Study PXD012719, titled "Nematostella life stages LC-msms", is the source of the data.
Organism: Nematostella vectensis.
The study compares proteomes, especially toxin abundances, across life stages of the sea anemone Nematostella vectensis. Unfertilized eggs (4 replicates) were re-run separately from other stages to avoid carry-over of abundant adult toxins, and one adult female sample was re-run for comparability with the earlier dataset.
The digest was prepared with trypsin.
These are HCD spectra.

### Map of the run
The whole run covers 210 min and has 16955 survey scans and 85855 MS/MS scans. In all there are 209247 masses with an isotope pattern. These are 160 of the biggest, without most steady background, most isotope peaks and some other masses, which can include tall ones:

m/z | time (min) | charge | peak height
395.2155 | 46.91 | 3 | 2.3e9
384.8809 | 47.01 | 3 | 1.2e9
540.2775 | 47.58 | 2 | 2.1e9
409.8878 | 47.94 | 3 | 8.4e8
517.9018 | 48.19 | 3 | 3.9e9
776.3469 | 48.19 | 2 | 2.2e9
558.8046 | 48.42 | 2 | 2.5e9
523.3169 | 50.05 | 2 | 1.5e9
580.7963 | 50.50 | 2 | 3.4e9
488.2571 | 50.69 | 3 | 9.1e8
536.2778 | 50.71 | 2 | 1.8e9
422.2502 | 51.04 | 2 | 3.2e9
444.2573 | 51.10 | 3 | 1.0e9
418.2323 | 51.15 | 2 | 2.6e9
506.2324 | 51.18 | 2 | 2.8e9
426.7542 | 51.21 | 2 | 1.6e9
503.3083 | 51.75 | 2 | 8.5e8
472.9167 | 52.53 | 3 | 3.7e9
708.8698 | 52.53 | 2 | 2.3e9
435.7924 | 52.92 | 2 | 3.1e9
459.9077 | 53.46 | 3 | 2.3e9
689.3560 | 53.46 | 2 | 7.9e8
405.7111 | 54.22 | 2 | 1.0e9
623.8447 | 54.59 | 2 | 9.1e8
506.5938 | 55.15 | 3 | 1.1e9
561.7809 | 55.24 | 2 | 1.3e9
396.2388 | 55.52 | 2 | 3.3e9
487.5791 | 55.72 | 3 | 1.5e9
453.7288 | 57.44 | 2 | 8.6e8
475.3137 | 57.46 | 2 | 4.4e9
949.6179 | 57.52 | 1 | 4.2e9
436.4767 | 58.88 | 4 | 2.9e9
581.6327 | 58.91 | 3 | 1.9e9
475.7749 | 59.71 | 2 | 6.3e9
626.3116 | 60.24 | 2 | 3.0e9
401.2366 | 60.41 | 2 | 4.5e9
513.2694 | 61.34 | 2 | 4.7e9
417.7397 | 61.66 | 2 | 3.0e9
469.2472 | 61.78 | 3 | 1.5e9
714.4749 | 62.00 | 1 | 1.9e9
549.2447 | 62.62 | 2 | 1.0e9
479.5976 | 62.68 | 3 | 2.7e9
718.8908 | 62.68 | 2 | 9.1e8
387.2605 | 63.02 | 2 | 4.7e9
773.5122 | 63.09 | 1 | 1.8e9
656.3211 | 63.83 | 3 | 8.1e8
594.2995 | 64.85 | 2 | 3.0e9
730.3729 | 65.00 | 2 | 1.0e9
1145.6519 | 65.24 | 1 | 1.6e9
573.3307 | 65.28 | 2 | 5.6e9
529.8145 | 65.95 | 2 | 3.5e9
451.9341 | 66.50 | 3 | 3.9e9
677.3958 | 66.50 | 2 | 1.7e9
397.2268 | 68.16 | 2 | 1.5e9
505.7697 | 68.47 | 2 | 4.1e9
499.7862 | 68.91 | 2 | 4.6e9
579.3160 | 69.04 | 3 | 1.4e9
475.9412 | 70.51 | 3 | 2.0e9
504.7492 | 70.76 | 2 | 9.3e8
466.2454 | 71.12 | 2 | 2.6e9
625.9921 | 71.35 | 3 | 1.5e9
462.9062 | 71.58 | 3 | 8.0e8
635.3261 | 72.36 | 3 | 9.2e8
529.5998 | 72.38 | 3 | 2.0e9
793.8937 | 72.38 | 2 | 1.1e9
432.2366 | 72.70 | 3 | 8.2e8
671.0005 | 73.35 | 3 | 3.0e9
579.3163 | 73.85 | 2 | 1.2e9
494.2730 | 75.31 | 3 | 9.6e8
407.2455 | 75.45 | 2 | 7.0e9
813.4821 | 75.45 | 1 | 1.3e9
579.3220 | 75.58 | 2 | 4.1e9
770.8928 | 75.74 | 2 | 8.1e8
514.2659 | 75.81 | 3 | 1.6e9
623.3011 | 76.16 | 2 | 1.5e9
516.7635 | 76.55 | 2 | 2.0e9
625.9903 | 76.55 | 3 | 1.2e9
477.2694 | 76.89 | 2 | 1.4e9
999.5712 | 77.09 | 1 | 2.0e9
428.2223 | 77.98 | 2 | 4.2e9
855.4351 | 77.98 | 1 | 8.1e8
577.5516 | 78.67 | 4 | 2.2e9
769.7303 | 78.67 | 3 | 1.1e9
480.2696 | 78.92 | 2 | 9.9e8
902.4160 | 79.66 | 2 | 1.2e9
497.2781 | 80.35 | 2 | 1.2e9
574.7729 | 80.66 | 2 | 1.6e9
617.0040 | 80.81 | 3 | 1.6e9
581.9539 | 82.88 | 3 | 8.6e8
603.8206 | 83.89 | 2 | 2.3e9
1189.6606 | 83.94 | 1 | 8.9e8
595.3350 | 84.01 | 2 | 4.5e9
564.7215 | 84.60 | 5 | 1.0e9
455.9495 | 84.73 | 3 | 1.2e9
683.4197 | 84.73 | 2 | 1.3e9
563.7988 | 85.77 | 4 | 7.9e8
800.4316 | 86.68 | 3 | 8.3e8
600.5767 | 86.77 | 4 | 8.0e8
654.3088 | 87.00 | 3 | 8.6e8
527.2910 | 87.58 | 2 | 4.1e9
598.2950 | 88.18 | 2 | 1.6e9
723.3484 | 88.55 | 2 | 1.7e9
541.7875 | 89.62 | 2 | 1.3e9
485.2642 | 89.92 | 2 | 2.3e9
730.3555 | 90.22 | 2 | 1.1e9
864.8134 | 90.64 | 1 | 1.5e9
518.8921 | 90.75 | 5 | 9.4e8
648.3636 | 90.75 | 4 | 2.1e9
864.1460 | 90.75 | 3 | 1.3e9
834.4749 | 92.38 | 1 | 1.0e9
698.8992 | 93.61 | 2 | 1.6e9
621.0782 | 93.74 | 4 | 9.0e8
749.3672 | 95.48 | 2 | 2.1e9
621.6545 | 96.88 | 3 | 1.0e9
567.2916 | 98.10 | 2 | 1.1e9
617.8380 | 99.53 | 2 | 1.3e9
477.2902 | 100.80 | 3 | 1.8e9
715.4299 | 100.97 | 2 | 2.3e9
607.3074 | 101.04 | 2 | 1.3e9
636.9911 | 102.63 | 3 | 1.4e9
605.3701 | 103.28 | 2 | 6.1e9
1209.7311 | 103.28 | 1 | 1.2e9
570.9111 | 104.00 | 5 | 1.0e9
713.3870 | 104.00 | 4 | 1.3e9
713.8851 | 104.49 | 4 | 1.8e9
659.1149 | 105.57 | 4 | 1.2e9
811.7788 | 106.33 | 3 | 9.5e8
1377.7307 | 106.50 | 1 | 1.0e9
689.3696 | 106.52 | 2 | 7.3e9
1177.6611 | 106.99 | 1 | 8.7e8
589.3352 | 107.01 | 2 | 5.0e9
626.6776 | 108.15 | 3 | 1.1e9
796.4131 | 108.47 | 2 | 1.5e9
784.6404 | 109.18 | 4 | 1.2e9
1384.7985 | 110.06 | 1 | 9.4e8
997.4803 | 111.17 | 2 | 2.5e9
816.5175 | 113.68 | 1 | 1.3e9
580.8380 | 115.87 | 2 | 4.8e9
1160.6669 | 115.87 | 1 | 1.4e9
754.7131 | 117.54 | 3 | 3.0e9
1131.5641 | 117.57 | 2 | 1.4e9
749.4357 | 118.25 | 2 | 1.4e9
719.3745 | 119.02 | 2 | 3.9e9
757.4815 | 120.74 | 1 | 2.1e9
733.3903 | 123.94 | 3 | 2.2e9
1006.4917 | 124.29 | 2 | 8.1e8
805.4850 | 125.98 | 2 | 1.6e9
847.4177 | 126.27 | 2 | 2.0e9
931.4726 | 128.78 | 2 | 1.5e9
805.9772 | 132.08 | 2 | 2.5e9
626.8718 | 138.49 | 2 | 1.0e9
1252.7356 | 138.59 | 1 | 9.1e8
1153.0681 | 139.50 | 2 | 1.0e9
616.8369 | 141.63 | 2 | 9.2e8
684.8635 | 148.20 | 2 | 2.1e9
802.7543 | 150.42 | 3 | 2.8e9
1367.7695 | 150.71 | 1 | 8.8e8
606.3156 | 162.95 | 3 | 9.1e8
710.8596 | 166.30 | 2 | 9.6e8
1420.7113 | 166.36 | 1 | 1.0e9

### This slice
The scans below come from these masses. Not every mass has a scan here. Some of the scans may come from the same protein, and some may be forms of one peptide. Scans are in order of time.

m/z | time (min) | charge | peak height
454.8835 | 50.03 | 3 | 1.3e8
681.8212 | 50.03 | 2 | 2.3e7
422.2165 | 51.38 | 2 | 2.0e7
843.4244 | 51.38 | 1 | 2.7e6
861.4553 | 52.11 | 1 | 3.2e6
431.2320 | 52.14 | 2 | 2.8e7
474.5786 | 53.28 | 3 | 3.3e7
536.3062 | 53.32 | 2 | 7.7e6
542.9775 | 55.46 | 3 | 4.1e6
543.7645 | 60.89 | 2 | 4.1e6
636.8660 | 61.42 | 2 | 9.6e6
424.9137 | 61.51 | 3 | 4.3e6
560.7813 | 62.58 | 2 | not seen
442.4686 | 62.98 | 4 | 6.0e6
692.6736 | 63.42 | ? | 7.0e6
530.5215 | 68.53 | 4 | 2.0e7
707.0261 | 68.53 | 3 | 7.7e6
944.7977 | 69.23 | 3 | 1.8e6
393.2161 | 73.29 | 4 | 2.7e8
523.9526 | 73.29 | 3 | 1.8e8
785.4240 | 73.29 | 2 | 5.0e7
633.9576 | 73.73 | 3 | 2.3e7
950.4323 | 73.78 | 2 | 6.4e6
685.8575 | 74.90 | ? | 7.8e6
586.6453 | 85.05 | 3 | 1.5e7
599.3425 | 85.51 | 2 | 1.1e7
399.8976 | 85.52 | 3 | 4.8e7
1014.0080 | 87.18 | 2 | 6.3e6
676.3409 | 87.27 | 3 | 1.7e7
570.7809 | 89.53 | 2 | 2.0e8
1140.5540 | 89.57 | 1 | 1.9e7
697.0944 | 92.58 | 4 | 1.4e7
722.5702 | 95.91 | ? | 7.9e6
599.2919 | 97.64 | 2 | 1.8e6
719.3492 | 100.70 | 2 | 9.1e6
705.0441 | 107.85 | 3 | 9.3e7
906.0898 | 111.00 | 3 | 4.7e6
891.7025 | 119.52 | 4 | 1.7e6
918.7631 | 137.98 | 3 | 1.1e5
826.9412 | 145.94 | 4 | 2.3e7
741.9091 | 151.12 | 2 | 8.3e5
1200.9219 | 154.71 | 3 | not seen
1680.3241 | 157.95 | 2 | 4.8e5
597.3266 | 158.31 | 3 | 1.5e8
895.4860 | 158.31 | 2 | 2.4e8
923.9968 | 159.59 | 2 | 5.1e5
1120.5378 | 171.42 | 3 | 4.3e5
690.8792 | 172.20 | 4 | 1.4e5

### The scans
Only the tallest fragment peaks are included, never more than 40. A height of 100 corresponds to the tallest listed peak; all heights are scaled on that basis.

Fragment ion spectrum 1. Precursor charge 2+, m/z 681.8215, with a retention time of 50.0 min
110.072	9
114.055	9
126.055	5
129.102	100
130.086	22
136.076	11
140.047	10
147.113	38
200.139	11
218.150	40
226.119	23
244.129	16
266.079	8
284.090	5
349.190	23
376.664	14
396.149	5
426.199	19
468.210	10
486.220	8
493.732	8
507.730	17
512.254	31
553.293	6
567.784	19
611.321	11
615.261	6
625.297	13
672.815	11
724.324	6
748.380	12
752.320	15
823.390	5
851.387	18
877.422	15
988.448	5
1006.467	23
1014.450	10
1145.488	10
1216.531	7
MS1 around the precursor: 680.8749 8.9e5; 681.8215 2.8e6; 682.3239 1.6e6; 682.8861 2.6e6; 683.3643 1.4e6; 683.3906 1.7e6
Rank 1: (ac)-ADKEEHVYMAK (0.99)
Protein: 14-3-3 domain-containing protein (NEMVEDRAFT_v1g104509, A7S4S2)
Fragment matches: Imm-H 110.072; b1 114.055; y1-H2O 129.102; y1-NH3 130.086; Imm-Y 136.076; y1 147.113; y2-H2O 200.139; y2 218.150; internal DK 244.129; y3 349.190; b6^2 376.664; internal EEH 396.149; b7^2 426.199; b4-H2O 468.210; b4 486.220; b8^2 507.730; y4 512.254; y9^2 567.784; y5 611.321; b5 615.261; y10^2 625.297; p-H2O^2 672.815; a6 724.324; y6 748.380; b6 752.320; a7 823.390; b7 851.387; y7 877.422; y8-H2O 988.448; y8 1006.467; b8 1014.450; b9 1145.488; b10 1216.531

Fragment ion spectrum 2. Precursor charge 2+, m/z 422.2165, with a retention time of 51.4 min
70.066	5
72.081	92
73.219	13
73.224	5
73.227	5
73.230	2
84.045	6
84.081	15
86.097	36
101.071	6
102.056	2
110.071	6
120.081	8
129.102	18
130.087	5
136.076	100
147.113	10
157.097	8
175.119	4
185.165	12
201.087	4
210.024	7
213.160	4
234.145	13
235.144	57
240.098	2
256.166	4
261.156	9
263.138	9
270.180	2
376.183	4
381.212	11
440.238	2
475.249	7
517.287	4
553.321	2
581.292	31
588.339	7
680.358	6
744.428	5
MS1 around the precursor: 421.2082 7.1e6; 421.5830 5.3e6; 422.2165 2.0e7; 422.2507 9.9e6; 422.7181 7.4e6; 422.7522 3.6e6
Rank 1: YVAEFSK (0.99)
Protein: 14-3-3 domain-containing protein (NEMVEDRAFT_v1g104509, A7S4S2)
Fragment matches: Imm-V 72.081; Imm-E-H2O 84.045; Imm-K-NH3 84.081; Imm-E 102.056; Imm-F 120.081; y1-H2O 129.102; y1-NH3 130.087; Imm-Y 136.076; y1 147.113; internal AE 201.087; y2 234.145; a2 235.144; b2 263.138; y3 381.212; y5 581.292; y6 680.358
Probably co-isolated: VGVLVDNK [z=2] - b2 157.097; b3 256.166; y2 261.156; y3 376.183; y4 475.249; y7 744.428

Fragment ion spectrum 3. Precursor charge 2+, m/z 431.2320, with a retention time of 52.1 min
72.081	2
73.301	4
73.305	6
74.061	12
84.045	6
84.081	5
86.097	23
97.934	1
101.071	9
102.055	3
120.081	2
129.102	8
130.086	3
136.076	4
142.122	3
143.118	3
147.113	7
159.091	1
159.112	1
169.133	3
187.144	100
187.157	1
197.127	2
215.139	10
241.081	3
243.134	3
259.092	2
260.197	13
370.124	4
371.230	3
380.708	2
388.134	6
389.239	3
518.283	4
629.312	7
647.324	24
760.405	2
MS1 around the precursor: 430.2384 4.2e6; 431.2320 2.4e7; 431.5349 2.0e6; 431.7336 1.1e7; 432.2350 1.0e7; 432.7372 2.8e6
Rank 1: TIEEELK (0.98)
Protein: 14-3-3 domain-containing protein (NEMVEDRAFT_v1g104509, A7S4S2)
Fragment matches: a1 74.061; Imm-E-H2O 84.045; Imm-K-NH3 84.081; Imm-L/I 86.097; Imm-E 102.055; y1-H2O 129.102; y1-NH3 130.086; y1 147.113; a2 187.144; b2-H2O 197.127; b2 215.139; internal EE-H2O 241.081; internal IE 243.134; internal EE 259.092; y2 260.197; internal EEE-H2O 370.124; y3-H2O 371.230; y6^2 380.708; internal EEE 388.134; y3 389.239; y4 518.283; y5-H2O 629.312; y5 647.324; y6 760.405

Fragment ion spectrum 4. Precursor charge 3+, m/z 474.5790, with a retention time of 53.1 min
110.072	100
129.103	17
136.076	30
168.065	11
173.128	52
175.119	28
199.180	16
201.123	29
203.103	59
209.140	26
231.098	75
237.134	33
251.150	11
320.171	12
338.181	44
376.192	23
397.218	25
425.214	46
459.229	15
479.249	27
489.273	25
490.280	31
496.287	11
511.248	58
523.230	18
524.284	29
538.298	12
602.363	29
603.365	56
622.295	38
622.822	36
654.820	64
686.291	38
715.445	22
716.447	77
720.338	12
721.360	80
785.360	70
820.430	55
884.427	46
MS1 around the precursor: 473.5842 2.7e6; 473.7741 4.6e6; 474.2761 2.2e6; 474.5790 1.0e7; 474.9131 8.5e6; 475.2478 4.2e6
Rank 1: LSSLHVVYM(ox)SNR (0.75) or something unlisted (0.25)
Fragment matches: Imm-H 110.072; Imm-Y 136.076; a2 173.128; y1 175.119; b2 201.123; internal SLH-H2O 320.171; internal SLH 338.181; y3 376.192; internal SSLH 425.214; y4-CH4SO 459.229; y8-CH4SO^2 479.249; y8^2 511.248; y4 523.230; b5 538.298; y5-CH4SO 622.295; y11-CH4SO^2 622.822; y11^2 654.820; y5 686.291; y6-CH4SO 721.360; y6 785.360; y7-CH4SO 820.430; y7 884.427

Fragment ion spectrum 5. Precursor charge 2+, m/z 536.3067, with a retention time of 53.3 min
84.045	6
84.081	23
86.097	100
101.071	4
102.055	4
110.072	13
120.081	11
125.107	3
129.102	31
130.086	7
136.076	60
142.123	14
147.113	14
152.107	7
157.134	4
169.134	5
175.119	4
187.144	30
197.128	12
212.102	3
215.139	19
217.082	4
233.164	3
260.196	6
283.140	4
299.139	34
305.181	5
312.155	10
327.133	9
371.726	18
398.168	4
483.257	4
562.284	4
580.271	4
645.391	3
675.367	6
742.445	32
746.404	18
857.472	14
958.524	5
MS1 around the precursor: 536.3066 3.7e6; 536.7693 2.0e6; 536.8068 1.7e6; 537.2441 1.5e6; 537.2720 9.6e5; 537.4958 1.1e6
Rank 1: LTDPNATVIK (0.99)
Protein: Cysteine and histidine-rich domain-containing protein 1 (NEMVEDRAFT_v1g102256, A7S2K5)
Fragment matches: Imm-K-NH3 84.081; Imm-L/I 86.097; y1-H2O 129.102; y1-NH3 130.086; y1 147.113; a2 187.144; b2-H2O 197.128; internal PN 212.102; b2 215.139; internal TD 217.082; y2 260.196; internal PNA 283.140; b3-H2O 312.155; y7^2 371.726; internal DPNA 398.168; internal PNATV 483.257; y6 645.391; y7 742.445; y8 857.472; y9 958.524

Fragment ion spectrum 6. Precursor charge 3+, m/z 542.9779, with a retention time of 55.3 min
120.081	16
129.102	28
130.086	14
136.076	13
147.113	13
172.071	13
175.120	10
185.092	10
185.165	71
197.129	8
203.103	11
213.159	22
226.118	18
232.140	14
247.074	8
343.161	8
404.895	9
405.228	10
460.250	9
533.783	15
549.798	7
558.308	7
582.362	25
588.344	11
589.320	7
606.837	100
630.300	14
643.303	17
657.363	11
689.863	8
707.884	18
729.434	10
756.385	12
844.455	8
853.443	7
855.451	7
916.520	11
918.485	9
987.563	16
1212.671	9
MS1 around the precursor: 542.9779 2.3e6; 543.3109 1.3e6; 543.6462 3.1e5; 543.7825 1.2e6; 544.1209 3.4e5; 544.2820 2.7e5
Rank 1: VITTPQASQIKVEGR (0.99)
Protein: Aminotransferase class I/classII large domain-containing protein (NEMVEDRAFT_v1g113623, A7SCT4)
Fragment matches: y1 175.120; internal TT-H2O 185.092; a2 185.165; internal TT 203.103; b2 213.159; internal PQ 226.118; y2 232.140; y4 460.250; y10-NH3^2 549.798; y10^2 558.308; y5 588.344; y11^2 606.837; y12^2 657.363; y13^2 707.884; y8 916.520; y9 987.563; y11 1212.671

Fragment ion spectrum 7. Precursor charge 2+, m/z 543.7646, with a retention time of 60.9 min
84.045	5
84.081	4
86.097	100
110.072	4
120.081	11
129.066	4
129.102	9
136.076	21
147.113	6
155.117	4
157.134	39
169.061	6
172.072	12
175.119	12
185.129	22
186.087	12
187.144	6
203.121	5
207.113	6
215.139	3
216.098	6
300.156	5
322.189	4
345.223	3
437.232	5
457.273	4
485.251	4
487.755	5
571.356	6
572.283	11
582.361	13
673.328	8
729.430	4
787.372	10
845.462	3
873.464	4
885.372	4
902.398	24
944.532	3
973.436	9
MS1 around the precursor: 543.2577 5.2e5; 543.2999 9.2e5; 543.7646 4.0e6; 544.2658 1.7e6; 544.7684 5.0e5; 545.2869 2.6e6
Rank 1: LADNTSYFR (0.99)
Protein: Aminotransferase class I/classII large domain-containing protein (NEMVEDRAFT_v1g113623, A7SCT4)
Fragment matches: Imm-L/I 86.097; Imm-F 120.081; Imm-Y 136.076; a2 157.134; y1 175.119; b2 185.129; internal NT 216.098; b3 300.156; y2 322.189; y3 485.251; y4 572.283; y5 673.328; y6 787.372; y7-NH3 885.372; y7 902.398; y8 973.436

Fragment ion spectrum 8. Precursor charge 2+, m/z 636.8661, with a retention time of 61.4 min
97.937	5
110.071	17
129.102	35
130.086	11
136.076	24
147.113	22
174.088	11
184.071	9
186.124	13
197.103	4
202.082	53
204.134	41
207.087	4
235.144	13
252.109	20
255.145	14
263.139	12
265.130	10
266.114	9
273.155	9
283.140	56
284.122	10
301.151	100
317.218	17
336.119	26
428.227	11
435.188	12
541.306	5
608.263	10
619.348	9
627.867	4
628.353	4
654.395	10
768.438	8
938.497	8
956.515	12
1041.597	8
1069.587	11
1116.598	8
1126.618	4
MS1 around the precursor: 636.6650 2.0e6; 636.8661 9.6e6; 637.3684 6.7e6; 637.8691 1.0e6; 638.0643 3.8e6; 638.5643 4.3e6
Rank 1: GRVDIINSTLGK (0.99)
Protein: Aminotransferase class I/classII large domain-containing protein (NEMVEDRAFT_v1g113623, A7SCT4)
Fragment matches: y1-H2O 129.102; y1-NH3 130.086; y1 147.113; y2-H2O 186.124; b2-NH3 197.103; y2 204.134; y3 317.218; b4 428.227; b5 541.306; y6 619.348; p-H2O^2 627.867; p-NH3^2 628.353; b6 654.395; b7 768.438; b9-H2O 938.497; b9 956.515; y10-H2O 1041.597; b10 1069.587; b11 1126.618

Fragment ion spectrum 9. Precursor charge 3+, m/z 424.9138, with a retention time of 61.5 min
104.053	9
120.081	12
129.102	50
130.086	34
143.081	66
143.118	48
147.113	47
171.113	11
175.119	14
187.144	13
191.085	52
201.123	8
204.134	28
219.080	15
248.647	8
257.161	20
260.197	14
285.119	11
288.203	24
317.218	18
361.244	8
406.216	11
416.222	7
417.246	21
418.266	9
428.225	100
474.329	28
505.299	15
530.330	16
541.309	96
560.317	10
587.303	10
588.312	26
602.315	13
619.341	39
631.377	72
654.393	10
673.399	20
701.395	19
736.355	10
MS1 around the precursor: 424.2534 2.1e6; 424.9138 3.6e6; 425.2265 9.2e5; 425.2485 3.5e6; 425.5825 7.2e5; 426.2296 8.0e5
The same neutral mass as scan 8, in a different charge state and at about the same time. The peaks in common include scan 8's b4, b5, b6, y1, y2, y3 and y6.
Rank 1: GRVDIINSTLGK (0.99)
Protein: Aminotransferase class I/classII large domain-containing protein (NEMVEDRAFT_v1g113623, A7SCT4)
Fragment matches: y1-H2O 129.102; y1-NH3 130.086; internal LG-CO 143.118; y1 147.113; internal LG 171.113; y4-NH3^2 201.123; y2 204.134; y3 317.218; y4 418.266; b4 428.225; y5 505.299; b5 541.309; y6-NH3 602.315; y6 619.341; b6 654.393

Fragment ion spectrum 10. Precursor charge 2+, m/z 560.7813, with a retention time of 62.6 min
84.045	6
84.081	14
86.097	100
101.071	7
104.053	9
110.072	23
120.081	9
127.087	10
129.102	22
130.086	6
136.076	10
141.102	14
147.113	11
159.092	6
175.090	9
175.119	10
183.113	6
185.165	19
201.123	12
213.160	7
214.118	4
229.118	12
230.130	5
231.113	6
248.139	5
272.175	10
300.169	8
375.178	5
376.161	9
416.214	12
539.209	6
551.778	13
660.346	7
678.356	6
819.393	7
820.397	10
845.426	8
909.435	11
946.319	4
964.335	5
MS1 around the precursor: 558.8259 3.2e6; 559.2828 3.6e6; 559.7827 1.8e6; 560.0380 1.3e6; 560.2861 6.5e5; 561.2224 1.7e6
Rank 1: QFANGPSIMR (0.70) or something unlisted (0.30)
Protein: Uncharacterized protein (NEMVEDRAFT_v1g820, A7SZZ0), if the peptide is right
Fragment matches: Imm-Q-NH3 84.045; Imm-L/I 86.097; a1 101.071; Imm-M 104.053; Imm-F 120.081; y1 175.119; a2 248.139; p-H2O^2 551.778; y6 660.346; y8 845.426

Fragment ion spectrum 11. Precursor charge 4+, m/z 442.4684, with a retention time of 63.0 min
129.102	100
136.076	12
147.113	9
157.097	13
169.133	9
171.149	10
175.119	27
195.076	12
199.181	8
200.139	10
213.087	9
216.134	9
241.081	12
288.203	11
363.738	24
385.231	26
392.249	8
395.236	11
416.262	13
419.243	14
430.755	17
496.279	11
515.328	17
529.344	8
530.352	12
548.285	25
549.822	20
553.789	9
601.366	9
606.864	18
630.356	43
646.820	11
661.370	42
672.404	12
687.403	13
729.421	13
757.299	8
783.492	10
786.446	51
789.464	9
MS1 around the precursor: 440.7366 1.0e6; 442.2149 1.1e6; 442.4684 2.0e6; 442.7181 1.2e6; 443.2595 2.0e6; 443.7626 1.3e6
Rank 1: EESKGEDMAKLEMIR via the M+1 peak (0.99)
Protein: 14-3-3 domain-containing protein (NEMVEDRAFT_v1g104509, A7S4S2)
Fragment matches: y1 175.119; b2-H2O 241.081; y2 288.203; y6^2 395.236; y3 419.243; y7^2 430.755; y8^2 496.279; y4 548.285; y9^2 553.789; y11^2 646.820; y5 661.370; b7-H2O 757.299; y6 789.464

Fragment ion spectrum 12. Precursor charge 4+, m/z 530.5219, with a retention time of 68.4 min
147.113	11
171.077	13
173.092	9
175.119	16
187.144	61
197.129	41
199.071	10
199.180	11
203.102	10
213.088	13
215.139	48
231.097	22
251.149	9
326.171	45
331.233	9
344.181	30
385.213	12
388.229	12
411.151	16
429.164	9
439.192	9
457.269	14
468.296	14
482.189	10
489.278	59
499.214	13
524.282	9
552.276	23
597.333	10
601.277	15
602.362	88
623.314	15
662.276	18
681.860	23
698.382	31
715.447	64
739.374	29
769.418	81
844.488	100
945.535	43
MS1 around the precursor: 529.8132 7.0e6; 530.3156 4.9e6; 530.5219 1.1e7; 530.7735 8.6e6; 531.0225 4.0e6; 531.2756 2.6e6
Rank 1: QSETAYKEAQTIATEHLAK (0.90)
Protein: 14-3-3 domain-containing protein (NEMVEDRAFT_v1g104509, A7S4S2)
Fragment matches: y1 147.113; b2-NH3 199.071; y3 331.233; y7^2 385.213; b4-NH3 429.164; internal ATEH 439.192; y4 468.296; b5-H2O 499.214; y5 597.333; b6-H2O 662.276; y6 698.382; y7 769.418

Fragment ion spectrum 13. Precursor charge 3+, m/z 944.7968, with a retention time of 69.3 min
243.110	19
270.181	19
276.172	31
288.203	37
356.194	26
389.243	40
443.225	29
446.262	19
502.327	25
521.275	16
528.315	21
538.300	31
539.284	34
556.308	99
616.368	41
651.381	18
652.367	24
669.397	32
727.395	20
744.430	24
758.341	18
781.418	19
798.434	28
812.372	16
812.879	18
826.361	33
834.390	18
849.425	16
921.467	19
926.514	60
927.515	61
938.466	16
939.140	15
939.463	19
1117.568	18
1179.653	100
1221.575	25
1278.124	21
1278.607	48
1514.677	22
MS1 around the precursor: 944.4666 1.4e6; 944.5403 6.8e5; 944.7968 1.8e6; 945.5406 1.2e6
Rank 1: FKLDENNEGAC(cam)VHHPGVPVFHDALK via the M+2 peak (0.85) or something unlisted (0.15)
Protein: Cysteine and histidine-rich domain-containing protein 1 (NEMVEDRAFT_v1g102256, A7S2K5)
Fragment matches: b2 276.172; y4 446.262; y13^2 727.395; b14^2 826.361; y8 926.514; y8 isotope 927.515; p-NH3^3 938.466; y11 1179.653; y22^2 1221.575; y23^2 1278.124; b13 1514.677

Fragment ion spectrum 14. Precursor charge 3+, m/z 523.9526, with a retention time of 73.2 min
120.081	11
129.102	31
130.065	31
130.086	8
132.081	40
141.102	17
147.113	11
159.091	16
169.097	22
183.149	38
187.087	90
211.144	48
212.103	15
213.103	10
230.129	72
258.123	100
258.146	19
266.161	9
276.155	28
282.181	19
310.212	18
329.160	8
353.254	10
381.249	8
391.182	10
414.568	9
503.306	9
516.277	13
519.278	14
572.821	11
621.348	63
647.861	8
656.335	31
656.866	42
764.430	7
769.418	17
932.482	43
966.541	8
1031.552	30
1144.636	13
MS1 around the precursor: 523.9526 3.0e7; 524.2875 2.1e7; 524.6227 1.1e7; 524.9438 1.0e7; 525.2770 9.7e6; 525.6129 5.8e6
Rank 1: AWAPLVYLHKDEK (0.99)
Protein: Peptidoglycan binding-like domain-containing protein (NEMVEDRAFT_v1g214361, A7SM14)
Fragment matches: y1-H2O 129.102; y1-NH3 130.086; internal AP-CO 141.102; y1 147.113; Imm-W 159.091; internal AP 169.097; internal PL-CO 183.149; y3-H2O^2 187.087; internal PL 211.144; a2 230.129; b2 258.123; y2-H2O 258.146; internal HK 266.161; y2 276.155; internal APL 282.181; internal PLV 310.212; b3 329.160; internal APLV 381.249; y3 391.182; y10^3 414.568; y8^2 516.277; y4 519.278; y9^2 572.821; y10^2 621.348; y5 656.335; y11^2 656.866; y6 769.418; y7 932.482; y8 1031.552; y9 1144.636

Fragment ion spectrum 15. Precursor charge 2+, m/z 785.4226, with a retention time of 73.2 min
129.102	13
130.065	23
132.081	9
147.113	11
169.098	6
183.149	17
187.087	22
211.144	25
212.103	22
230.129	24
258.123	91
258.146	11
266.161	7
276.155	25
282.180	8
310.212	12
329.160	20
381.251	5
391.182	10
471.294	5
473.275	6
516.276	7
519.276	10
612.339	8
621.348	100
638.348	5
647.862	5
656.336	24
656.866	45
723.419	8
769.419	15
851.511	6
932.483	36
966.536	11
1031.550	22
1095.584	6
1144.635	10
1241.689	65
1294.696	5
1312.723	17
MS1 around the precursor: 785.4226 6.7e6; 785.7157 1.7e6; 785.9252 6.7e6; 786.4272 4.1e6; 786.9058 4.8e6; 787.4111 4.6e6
The same neutral mass as scan 14, in a different charge state and at about the same time. The peaks in common include scan 14's y5, y6, y7, y8, y8^2, y9, y10^2 and y11^2.
Rank 1: AWAPLVYLHKDEK (0.99)
Protein: Peptidoglycan binding-like domain-containing protein (NEMVEDRAFT_v1g214361, A7SM14)
Fragment matches: y1-H2O 129.102; y1 147.113; internal AP 169.098; internal PL-CO 183.149; internal PL 211.144; a2 230.129; b2 258.123; y2-H2O 258.146; internal HK 266.161; y2 276.155; internal APL 282.180; internal PLV 310.212; b3 329.160; internal APLV 381.251; y3 391.182; internal PLVY 473.275; y8^2 516.276; y4 519.276; y10-H2O^2 612.339; y10^2 621.348; y5 656.336; y11^2 656.866; internal PLVYLH 723.419; y6 769.419; y7 932.483; y8 1031.550; y9 1144.635; y10 1241.689; b11 1294.696; y11 1312.723

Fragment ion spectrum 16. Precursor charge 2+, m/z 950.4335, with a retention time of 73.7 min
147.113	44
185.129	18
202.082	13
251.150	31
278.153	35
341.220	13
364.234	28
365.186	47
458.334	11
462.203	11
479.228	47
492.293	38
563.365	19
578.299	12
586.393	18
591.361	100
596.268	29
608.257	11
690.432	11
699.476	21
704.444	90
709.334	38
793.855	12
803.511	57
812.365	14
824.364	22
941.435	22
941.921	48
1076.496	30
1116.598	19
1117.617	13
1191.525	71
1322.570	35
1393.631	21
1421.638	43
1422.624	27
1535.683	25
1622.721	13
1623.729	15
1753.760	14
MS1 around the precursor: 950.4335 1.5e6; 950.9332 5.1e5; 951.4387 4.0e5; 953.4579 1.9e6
Rank 1: LAEQAERYDDMVNSMK (0.99)
Protein: 14-3-3 domain-containing protein (NEMVEDRAFT_v1g104509, A7S4S2)
Fragment matches: y1 147.113; b2 185.129; internal NS 202.082; y2 278.153; y3 365.186; y4-NH3 462.203; y4 479.228; y5 578.299; b10^2 596.268; y6 709.334; y13^2 793.855; y7 824.364; p-H2O^2 941.435; p-NH3^2 941.921; b9 1076.496; b10 1191.525; b11 1322.570; b12 1421.638; b13 1535.683; b14 1622.721; b14 isotope 1623.729; b15 1753.760

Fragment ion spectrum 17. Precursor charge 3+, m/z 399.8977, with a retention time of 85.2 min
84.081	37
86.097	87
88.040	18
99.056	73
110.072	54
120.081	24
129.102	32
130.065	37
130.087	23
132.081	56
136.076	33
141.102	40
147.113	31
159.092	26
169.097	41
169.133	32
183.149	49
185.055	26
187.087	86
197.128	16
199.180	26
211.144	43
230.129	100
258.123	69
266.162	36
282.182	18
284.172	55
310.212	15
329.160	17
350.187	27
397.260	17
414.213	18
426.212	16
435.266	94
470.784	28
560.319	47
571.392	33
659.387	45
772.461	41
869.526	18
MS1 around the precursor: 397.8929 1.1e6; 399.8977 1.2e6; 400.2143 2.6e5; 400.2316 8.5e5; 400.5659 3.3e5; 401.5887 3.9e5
Compared with scan 15, this peptide measures about 372.16 Da lighter. Recurring here: scan 15's b2, b3 and y1. Moved by the same mass: scan 15's y5 to 284.172 (y2 here), y6 to 397.260 (y3 here), y7 to 560.319 (y4 here), y8 to 659.387 (y5 here), y10 to 869.526 (y7 here).
Rank 1: AWAPLVYLHK (0.99)
Protein: Peptidoglycan binding-like domain-containing protein (NEMVEDRAFT_v1g214361, A7SM14)
Fragment matches: Imm-K-NH3 84.081; Imm-L/I 86.097; Imm-H 110.072; y1-H2O 129.102; y1-NH3 130.087; Imm-Y 136.076; internal AP-CO 141.102; y1 147.113; Imm-W 159.092; internal AP 169.097; internal PL-CO 183.149; internal PL 211.144; a2 230.129; b2 258.123; y2-H2O 266.162; internal APL 282.182; y2 284.172; internal PLV 310.212; b3 329.160; y3 397.260; internal YLH 414.213; b4 426.212; y7^2 435.266; y8^2 470.784; y4 560.319; y5 659.387; y7 869.526

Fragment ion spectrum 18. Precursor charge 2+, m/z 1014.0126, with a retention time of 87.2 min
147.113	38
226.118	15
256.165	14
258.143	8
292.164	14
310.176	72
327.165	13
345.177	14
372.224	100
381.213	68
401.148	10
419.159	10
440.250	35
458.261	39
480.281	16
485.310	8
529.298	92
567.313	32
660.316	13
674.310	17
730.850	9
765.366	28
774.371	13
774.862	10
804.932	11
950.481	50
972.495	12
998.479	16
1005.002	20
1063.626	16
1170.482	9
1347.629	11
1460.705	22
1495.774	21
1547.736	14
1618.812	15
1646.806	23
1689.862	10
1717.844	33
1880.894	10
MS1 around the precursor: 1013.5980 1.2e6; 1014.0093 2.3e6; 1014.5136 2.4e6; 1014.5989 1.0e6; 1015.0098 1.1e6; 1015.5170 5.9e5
Rank 1: MGTELSTEDRNLLSVAYK (0.99)
Protein: 14-3-3 domain-containing protein (NEMVEDRAFT_v1g104509, A7S4S2)
Fragment matches: y1 147.113; internal SVA 258.143; y2-H2O 292.164; y2 310.176; y3 381.213; b4-H2O 401.148; b4 419.159; y4 480.281; y5 567.313; b12^2 674.310; b13^2 730.850; b14-H2O^2 765.366; b14^2 774.371; y14^2 804.932; p-H2O^2 1005.002; y9 1063.626; b12 1347.629; b13 1460.705; y13 1495.774; b14 1547.736; a15 1618.812; b15 1646.806; b16 1717.844; b17 1880.894

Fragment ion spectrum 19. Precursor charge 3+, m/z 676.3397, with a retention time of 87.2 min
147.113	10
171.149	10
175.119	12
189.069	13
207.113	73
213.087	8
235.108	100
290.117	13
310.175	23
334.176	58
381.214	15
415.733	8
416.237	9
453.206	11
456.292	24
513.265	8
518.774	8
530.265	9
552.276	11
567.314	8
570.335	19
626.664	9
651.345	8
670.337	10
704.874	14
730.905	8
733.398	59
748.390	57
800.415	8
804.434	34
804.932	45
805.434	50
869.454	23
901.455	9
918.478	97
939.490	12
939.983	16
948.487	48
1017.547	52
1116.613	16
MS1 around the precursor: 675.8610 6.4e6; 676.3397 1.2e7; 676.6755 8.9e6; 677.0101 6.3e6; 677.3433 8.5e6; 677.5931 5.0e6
The same neutral mass as scan 18, at another charge and at about the same time. Shared peaks include that scan's y1, y2, y3, y5 and y14^2.
Rank 1: MGTELSTEDRNLLSVAYK (0.99)
Protein: 14-3-3 domain-containing protein (NEMVEDRAFT_v1g104509, A7S4S2)
Fragment matches: y1 147.113; b2 189.069; b3 290.117; y2 310.175; internal VAY 334.176; y3 381.214; y5 567.314; p-H2O^3 670.337; y12^2 704.874; y13^2 748.390; y14^2 804.932; y14^2 isotope 805.434; y15^2 869.454; y17-H2O^2 939.490; y17-NH3^2 939.983; y17^2 948.487

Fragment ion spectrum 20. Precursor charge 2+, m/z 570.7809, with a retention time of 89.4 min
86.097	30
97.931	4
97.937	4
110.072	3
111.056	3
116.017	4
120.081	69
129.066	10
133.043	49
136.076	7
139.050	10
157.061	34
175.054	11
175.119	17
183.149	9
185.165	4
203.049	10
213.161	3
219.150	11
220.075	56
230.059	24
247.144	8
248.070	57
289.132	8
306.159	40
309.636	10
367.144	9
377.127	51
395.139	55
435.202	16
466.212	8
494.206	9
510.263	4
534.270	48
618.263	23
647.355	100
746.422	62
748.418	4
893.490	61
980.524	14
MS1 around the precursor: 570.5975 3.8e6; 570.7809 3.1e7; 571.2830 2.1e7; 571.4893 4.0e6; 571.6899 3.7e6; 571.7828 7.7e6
Rank 1: C(cam)SFVLVEMR (0.99)
Protein: Peptidoglycan binding-like domain-containing protein (NEMVEDRAFT_v1g214361, A7SM14)
Fragment matches: Imm-L/I 86.097; Imm-F 120.081; a1 133.043; y1 175.119; internal VL-CO 185.165; internal VL 213.161; internal FV-CO 219.150; a2 220.075; b2-H2O 230.059; internal FV 247.144; b2 248.070; y2-NH3 289.132; y2 306.159; a3 367.144; b3-H2O 377.127; b3 395.139; y3 435.202; a4 466.212; b4 494.206; y4 534.270; y5 647.355; y6 746.422; y7 893.490; y8 980.524

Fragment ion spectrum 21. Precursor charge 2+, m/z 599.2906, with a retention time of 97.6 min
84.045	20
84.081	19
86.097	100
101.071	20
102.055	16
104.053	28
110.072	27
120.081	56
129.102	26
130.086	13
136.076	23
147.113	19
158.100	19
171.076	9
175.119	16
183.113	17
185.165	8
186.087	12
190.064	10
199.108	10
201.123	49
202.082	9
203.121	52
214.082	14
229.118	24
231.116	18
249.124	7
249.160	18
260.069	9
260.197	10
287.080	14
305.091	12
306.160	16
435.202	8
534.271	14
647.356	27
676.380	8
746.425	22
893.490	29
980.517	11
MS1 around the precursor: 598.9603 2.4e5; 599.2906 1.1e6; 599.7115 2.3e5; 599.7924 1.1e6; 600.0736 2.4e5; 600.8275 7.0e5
Relative to scan 20, the neutral mass is about 57.02 Da heavier. The peaks in common include that scan's y1, y2, y3, y4, y5, y6, y7 and y8. Shifted by that mass: scan 20's b2 to 305.091.
Rank 1: (cam)-C(cam)SFVLVEMR (0.90)
Protein: Peptidoglycan binding-like domain-containing protein (NEMVEDRAFT_v1g214361, A7SM14)
Fragment matches: Imm-E-H2O 84.045; Imm-L/I 86.097; Imm-E 102.055; Imm-M 104.053; Imm-F 120.081; y1 175.119; a1 190.064; internal VE-CO 201.123; internal VE 229.118; b2-H2O 287.080; b2 305.091; y2 306.160; y3 435.202; y4 534.271; y5 647.356; y6 746.425; y7 893.490; y8 980.517

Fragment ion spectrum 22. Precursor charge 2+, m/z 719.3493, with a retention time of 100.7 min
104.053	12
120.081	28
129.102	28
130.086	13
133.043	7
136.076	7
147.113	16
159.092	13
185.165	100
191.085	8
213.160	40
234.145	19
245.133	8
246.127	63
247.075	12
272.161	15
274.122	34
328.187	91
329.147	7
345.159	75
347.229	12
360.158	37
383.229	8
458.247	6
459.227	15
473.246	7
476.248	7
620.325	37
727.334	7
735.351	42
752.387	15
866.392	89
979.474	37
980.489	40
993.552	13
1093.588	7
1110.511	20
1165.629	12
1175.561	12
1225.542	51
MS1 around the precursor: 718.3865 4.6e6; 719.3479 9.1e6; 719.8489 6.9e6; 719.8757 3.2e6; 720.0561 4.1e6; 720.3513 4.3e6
Rank 1: VLDMLMDGSELSK (0.99)
Protein: Aminotransferase class I/classII large domain-containing protein (NEMVEDRAFT_v1g113623, A7SCT4)
Fragment matches: Imm-M 104.053; y1-H2O 129.102; y1-NH3 130.086; y1 147.113; a2 185.165; b2 213.160; y2 234.145; internal ML 245.133; internal DM 247.075; b3 328.187; y3 347.229; internal LDM 360.158; b4 459.227; internal LDML 473.246; y6 620.325; y7 735.351; y8 866.392; y9 979.474; y10 1110.511; y11 1225.542

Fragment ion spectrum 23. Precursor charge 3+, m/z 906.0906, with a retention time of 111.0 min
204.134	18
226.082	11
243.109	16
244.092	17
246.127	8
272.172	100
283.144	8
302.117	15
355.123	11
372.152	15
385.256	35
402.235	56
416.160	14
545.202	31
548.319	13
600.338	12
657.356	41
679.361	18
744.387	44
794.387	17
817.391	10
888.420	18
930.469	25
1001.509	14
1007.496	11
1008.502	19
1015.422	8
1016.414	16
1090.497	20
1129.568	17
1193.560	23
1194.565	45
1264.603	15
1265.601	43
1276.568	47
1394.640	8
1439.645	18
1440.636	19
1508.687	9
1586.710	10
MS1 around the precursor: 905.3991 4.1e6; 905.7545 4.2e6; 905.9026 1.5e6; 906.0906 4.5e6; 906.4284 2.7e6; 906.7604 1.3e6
Rank 1: no peptide assigned

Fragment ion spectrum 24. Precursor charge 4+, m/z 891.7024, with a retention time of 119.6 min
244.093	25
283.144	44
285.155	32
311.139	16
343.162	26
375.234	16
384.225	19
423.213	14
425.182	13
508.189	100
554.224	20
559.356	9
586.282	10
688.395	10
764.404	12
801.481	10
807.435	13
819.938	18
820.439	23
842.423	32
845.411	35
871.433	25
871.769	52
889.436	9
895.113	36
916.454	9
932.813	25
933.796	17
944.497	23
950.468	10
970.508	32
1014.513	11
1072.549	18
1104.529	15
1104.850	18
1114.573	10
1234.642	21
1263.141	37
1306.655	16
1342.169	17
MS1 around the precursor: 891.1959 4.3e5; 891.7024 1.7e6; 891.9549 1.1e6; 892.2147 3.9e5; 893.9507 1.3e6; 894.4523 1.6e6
Rank 1: unknown

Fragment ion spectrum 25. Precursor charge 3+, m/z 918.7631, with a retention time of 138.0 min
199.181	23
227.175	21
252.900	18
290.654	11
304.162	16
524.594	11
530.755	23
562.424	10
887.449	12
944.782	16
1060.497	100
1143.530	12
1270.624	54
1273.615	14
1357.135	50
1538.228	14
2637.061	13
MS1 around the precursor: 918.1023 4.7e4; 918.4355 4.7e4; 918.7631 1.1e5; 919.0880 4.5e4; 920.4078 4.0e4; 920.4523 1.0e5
Rank 1: LIASDGVFSMDGSMAPLPEIC(cam)DLADK via the M+2 peak (0.60) or something unlisted (0.40)
Protein: Aminotransferase class I/classII large domain-containing protein (NEMVEDRAFT_v1g113623, A7SCT4), if the peptide is right
Fragment matches: a2 199.181; b2 227.175; y9^2 530.755; y9 1060.497; y11 1270.624

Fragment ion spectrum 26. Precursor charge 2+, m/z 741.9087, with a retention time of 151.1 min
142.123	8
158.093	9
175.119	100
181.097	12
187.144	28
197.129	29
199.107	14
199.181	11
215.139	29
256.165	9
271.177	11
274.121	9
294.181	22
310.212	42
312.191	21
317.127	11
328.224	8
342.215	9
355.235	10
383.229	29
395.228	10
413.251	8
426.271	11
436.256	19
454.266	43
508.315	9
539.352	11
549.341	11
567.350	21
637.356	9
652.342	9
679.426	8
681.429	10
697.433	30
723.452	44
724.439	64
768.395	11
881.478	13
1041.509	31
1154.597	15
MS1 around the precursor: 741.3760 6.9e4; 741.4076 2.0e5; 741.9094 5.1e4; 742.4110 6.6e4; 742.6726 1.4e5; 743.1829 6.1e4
Rank 1: no peptide assigned

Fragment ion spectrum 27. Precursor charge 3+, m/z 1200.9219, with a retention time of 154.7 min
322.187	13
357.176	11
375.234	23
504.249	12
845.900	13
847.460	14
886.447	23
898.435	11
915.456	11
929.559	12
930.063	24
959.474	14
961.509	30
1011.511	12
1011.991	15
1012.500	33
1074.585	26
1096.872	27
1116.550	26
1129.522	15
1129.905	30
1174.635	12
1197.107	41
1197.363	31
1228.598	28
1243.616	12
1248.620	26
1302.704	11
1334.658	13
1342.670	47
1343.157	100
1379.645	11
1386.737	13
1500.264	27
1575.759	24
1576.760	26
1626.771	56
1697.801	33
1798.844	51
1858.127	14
Rank 1: none found

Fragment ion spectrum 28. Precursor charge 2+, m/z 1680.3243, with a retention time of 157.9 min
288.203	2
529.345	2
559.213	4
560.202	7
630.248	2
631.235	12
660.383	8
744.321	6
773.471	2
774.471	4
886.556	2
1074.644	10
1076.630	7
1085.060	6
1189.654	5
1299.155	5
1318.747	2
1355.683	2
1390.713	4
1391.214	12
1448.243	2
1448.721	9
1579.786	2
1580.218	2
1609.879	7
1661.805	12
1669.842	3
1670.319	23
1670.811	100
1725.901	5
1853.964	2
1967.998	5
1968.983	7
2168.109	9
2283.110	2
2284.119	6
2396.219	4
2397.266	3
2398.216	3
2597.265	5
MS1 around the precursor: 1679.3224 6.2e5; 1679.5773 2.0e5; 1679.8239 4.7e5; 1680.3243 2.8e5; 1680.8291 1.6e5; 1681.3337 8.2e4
Rank 1: EAFDDAISELDSLQEESYKDSTLIMQLLR (0.90)
Protein: 14-3-3 domain-containing protein (NEMVEDRAFT_v1g104509, A7S4S2)
Fragment matches: y2 288.203; y4 529.345; b5-H2O 560.202; b6-H2O 631.235; y5 660.383; b7-H2O 744.321; y6 773.471; y7 886.556; y9 1074.644; y10 1189.654

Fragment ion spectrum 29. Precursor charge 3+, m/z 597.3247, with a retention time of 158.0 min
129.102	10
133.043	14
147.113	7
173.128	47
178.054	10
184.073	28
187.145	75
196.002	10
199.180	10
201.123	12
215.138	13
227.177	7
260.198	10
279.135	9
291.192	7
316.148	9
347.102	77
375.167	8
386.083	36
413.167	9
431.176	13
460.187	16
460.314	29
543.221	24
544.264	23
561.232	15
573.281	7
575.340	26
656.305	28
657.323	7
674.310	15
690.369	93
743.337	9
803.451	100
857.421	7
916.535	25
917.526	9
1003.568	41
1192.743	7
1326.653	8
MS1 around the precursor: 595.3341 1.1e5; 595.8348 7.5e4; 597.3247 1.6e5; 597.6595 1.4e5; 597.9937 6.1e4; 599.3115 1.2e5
Rank 1: TIC(cam)GEILSLLDDSLIK (0.99)
Protein: 14-3-3 domain-containing protein (NEMVEDRAFT_v1g104509, A7S4S2)
Fragment matches: y1-H2O 129.102; Imm-C(cam) 133.043; y1 147.113; internal LS-CO 173.128; y3^2 187.145; internal IL-CO 199.180; internal LS 201.123; b2 215.138; internal IL 227.177; y2 260.198; internal DSL 316.148; internal C(cam)GE 347.102; b3 375.167; internal LDDS 431.176; internal IC(cam)GE 460.187; y4 460.314; b5-H2O 543.221; b5 561.232; y5 575.340; b6-H2O 656.305; b6 674.310; y6 690.369; y7 803.451; y8 916.535; y9 1003.568

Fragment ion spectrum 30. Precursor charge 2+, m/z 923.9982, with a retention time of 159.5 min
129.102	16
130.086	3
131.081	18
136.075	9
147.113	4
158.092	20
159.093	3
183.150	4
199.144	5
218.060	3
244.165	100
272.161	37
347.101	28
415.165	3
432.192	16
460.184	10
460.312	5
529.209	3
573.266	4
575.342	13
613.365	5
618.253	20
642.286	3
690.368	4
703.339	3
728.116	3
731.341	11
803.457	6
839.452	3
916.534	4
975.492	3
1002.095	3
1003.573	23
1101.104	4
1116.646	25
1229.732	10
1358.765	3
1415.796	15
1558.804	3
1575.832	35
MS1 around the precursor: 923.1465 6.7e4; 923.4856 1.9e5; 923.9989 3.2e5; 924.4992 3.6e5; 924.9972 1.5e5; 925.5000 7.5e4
Against scan 29, the neutral mass is about 57.03 Da heavier. The peaks in common include that scan's y1, y4, y5, y6, y7, y8 and y9. Moved by the same mass: that scan's b2 to 272.161, b3 to 432.192, b5 to 618.253, b6 to 731.341.
Rank 1: (cam)-TIC(cam)GEILSLLDDSLIK (0.50) or something unlisted (0.50)
Protein: 14-3-3 domain-containing protein (NEMVEDRAFT_v1g104509, A7S4S2), if the peptide is right
Fragment matches: y1-H2O 129.102; y1-NH3 130.086; a1 131.081; y1 147.113; internal C(cam)G 218.060; a2 244.165; b2 272.161; internal C(cam)GE 347.101; b3 432.192; internal IC(cam)GE 460.184; y4 460.312; y5 575.342; b5 618.253; y6 690.368; b6 731.341; y7 803.457; y8 916.534; y9 1003.573; y10 1116.646; y11 1229.732; y12 1358.765; y13 1415.796; y14-NH3 1558.804; y14 1575.832

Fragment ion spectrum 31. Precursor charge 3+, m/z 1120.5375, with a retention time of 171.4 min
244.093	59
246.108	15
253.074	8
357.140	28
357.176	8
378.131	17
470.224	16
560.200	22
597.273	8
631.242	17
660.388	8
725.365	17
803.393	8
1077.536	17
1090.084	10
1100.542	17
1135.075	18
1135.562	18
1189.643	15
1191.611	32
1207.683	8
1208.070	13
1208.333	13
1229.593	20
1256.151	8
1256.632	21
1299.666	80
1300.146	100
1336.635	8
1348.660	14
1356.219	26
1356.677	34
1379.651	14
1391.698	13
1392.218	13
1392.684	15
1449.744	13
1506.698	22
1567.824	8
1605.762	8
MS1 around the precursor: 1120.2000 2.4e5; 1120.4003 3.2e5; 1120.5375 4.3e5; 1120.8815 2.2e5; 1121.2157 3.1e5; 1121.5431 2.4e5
Rank 1: EAFDDAISELDSLQEESYKDSTLIMQLLR (0.90)
Protein: 14-3-3 domain-containing protein (NEMVEDRAFT_v1g104509, A7S4S2)
Fragment matches: internal FDD 378.131; b5-H2O 560.200; b6-H2O 631.242; y5 660.388; y28^3 1077.536; y19^2 1135.075; y10 1189.643; y20^2 1191.611; y21^2 1256.151; y22^2 1299.666; y23^2 1356.219; y24^2 1391.698; y13 1567.824

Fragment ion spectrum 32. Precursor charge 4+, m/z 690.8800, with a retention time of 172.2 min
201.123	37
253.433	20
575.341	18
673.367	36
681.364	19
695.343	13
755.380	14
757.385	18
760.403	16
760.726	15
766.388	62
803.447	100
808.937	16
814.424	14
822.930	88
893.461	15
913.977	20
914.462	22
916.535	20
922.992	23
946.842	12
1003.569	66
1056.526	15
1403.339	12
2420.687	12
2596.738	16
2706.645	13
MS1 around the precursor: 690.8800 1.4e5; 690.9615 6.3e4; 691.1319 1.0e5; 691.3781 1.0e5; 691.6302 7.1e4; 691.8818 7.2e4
Against scan 29, this peptide measures about 970.54 Da heavier. Recurring here: that scan's y5, y7, y8 and y9.
Rank 1: KTIEEELKTIC(cam)GEILSLLDDSLIK (0.90)
Protein: 14-3-3 domain-containing protein (NEMVEDRAFT_v1g104509, A7S4S2)
Fragment matches: internal LS 201.123; y5 575.341; b13-H2O^2 757.385; b13^2 766.388; y7 803.447; b14-NH3^2 814.424; b14^2 822.930; b16-H2O^2 913.977; y8 916.535; b16^2 922.992; y9 1003.569

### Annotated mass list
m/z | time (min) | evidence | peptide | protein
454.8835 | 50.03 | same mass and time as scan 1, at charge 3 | (ac)-ADKEEHVYMAK | 14-3-3 domain-containing protein (A7S4S2)
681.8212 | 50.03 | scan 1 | (ac)-ADKEEHVYMAK | 14-3-3 domain-containing protein (A7S4S2)
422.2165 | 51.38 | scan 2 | YVAEFSK | 14-3-3 domain-containing protein (A7S4S2)
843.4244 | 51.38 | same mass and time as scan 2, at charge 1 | YVAEFSK | 14-3-3 domain-containing protein (A7S4S2)
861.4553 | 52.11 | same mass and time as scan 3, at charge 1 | TIEEELK | 14-3-3 domain-containing protein (A7S4S2)
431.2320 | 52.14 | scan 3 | TIEEELK | 14-3-3 domain-containing protein (A7S4S2)
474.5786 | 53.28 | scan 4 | LSSLHVVYM(ox)SNR (uncertain) | -
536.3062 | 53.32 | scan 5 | LTDPNATVIK | Cysteine and histidine-rich domain-containing protein 1 (A7S2K5)
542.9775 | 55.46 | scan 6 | VITTPQASQIKVEGR | Aminotransferase class I/classII large domain-containing protein (A7SCT4)
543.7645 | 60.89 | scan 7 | LADNTSYFR | Aminotransferase class I/classII large domain-containing protein (A7SCT4)
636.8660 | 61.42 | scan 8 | GRVDIINSTLGK | Aminotransferase class I/classII large domain-containing protein (A7SCT4)
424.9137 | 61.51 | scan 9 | GRVDIINSTLGK | Aminotransferase class I/classII large domain-containing protein (A7SCT4)
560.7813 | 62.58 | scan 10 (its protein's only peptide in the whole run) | QFANGPSIMR (uncertain) | Uncharacterized protein (A7SZZ0), if the peptide is right (rests on one peptide)
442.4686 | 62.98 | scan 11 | EESKGEDMAKLEMIR via the M+1 peak | 14-3-3 domain-containing protein (A7S4S2)
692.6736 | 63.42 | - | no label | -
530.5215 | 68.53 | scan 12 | QSETAYKEAQTIATEHLAK | 14-3-3 domain-containing protein (A7S4S2)
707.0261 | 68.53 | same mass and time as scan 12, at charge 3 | QSETAYKEAQTIATEHLAK | 14-3-3 domain-containing protein (A7S4S2)
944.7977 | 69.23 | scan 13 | FKLDENNEGAC(cam)VHHPGVPVFHDALK via the M+2 peak | Cysteine and histidine-rich domain-containing protein 1 (A7S2K5)
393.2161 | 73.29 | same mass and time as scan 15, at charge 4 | AWAPLVYLHKDEK | Peptidoglycan binding-like domain-containing protein (A7SM14)
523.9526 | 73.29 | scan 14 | AWAPLVYLHKDEK | Peptidoglycan binding-like domain-containing protein (A7SM14)
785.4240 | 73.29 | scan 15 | AWAPLVYLHKDEK | Peptidoglycan binding-like domain-containing protein (A7SM14)
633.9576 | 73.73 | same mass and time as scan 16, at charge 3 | LAEQAERYDDMVNSMK | 14-3-3 domain-containing protein (A7S4S2)
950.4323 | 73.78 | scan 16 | LAEQAERYDDMVNSMK | 14-3-3 domain-containing protein (A7S4S2)
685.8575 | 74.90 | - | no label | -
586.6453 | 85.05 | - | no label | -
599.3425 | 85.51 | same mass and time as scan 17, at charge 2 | AWAPLVYLHK | Peptidoglycan binding-like domain-containing protein (A7SM14)
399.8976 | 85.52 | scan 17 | AWAPLVYLHK | Peptidoglycan binding-like domain-containing protein (A7SM14)
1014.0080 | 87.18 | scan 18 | MGTELSTEDRNLLSVAYK | 14-3-3 domain-containing protein (A7S4S2)
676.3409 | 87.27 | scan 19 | MGTELSTEDRNLLSVAYK | 14-3-3 domain-containing protein (A7S4S2)
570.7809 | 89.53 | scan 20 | C(cam)SFVLVEMR | Peptidoglycan binding-like domain-containing protein (A7SM14)
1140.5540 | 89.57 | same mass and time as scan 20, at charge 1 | C(cam)SFVLVEMR | Peptidoglycan binding-like domain-containing protein (A7SM14)
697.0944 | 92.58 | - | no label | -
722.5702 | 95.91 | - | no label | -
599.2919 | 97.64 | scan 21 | (cam)-C(cam)SFVLVEMR | Peptidoglycan binding-like domain-containing protein (A7SM14)
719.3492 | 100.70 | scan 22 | VLDMLMDGSELSK | Aminotransferase class I/classII large domain-containing protein (A7SCT4)
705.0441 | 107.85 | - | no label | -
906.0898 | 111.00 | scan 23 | no label | -
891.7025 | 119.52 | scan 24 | no label | -
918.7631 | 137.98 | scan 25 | LIASDGVFSMDGSMAPLPEIC(cam)DLADK via the M+2 peak (uncertain) | Aminotransferase class I/classII large domain-containing protein (A7SCT4), if the peptide is right
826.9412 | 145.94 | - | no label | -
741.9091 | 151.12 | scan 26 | no label | -
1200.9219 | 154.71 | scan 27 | no label | -
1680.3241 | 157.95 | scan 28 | EAFDDAISELDSLQEESYKDSTLIMQLLR | 14-3-3 domain-containing protein (A7S4S2)
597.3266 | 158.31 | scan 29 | TIC(cam)GEILSLLDDSLIK | 14-3-3 domain-containing protein (A7S4S2)
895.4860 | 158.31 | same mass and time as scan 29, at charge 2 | TIC(cam)GEILSLLDDSLIK | 14-3-3 domain-containing protein (A7S4S2)
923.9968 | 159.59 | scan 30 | (cam)-TIC(cam)GEILSLLDDSLIK (uncertain) | 14-3-3 domain-containing protein (A7S4S2), if the peptide is right
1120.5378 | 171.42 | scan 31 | EAFDDAISELDSLQEESYKDSTLIMQLLR | 14-3-3 domain-containing protein (A7S4S2)
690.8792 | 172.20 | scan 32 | KTIEEELKTIC(cam)GEILSLLDDSLIK | 14-3-3 domain-containing protein (A7S4S2)

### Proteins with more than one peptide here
- Scans 1, 2, 3, 11, 12, 16, 18, 19, 28, 29, 31 and 32: 10 peptides of 14-3-3 domain-containing protein (NEMVEDRAFT_v1g104509, A7S4S2). These scans cover residues 2-28, 33-50, 70-84, 88-111, 132-138, 147-165 and 197-225 of its 242 residues. Scan 30 may belong here too.
- Scans 5 and 13: 2 peptides of Cysteine and histidine-rich domain-containing protein 1 (NEMVEDRAFT_v1g102256, A7S2K5). These scans cover residues 18-42 and 249-258 of its 325 residues.
- Scans 6, 7, 8, 9 and 22: 4 peptides of Aminotransferase class I/classII large domain-containing protein (NEMVEDRAFT_v1g113623, A7SCT4). These scans cover residues 40-54, 245-256, 300-312 and 314-322 of its 412 residues. Scan 25 may belong here too.
- Scans 14, 15, 17, 20 and 21: 3 peptides of Peptidoglycan binding-like domain-containing protein (NEMVEDRAFT_v1g214361, A7SM14). These scans cover residues 70-78 and 100-112 of its 348 residues.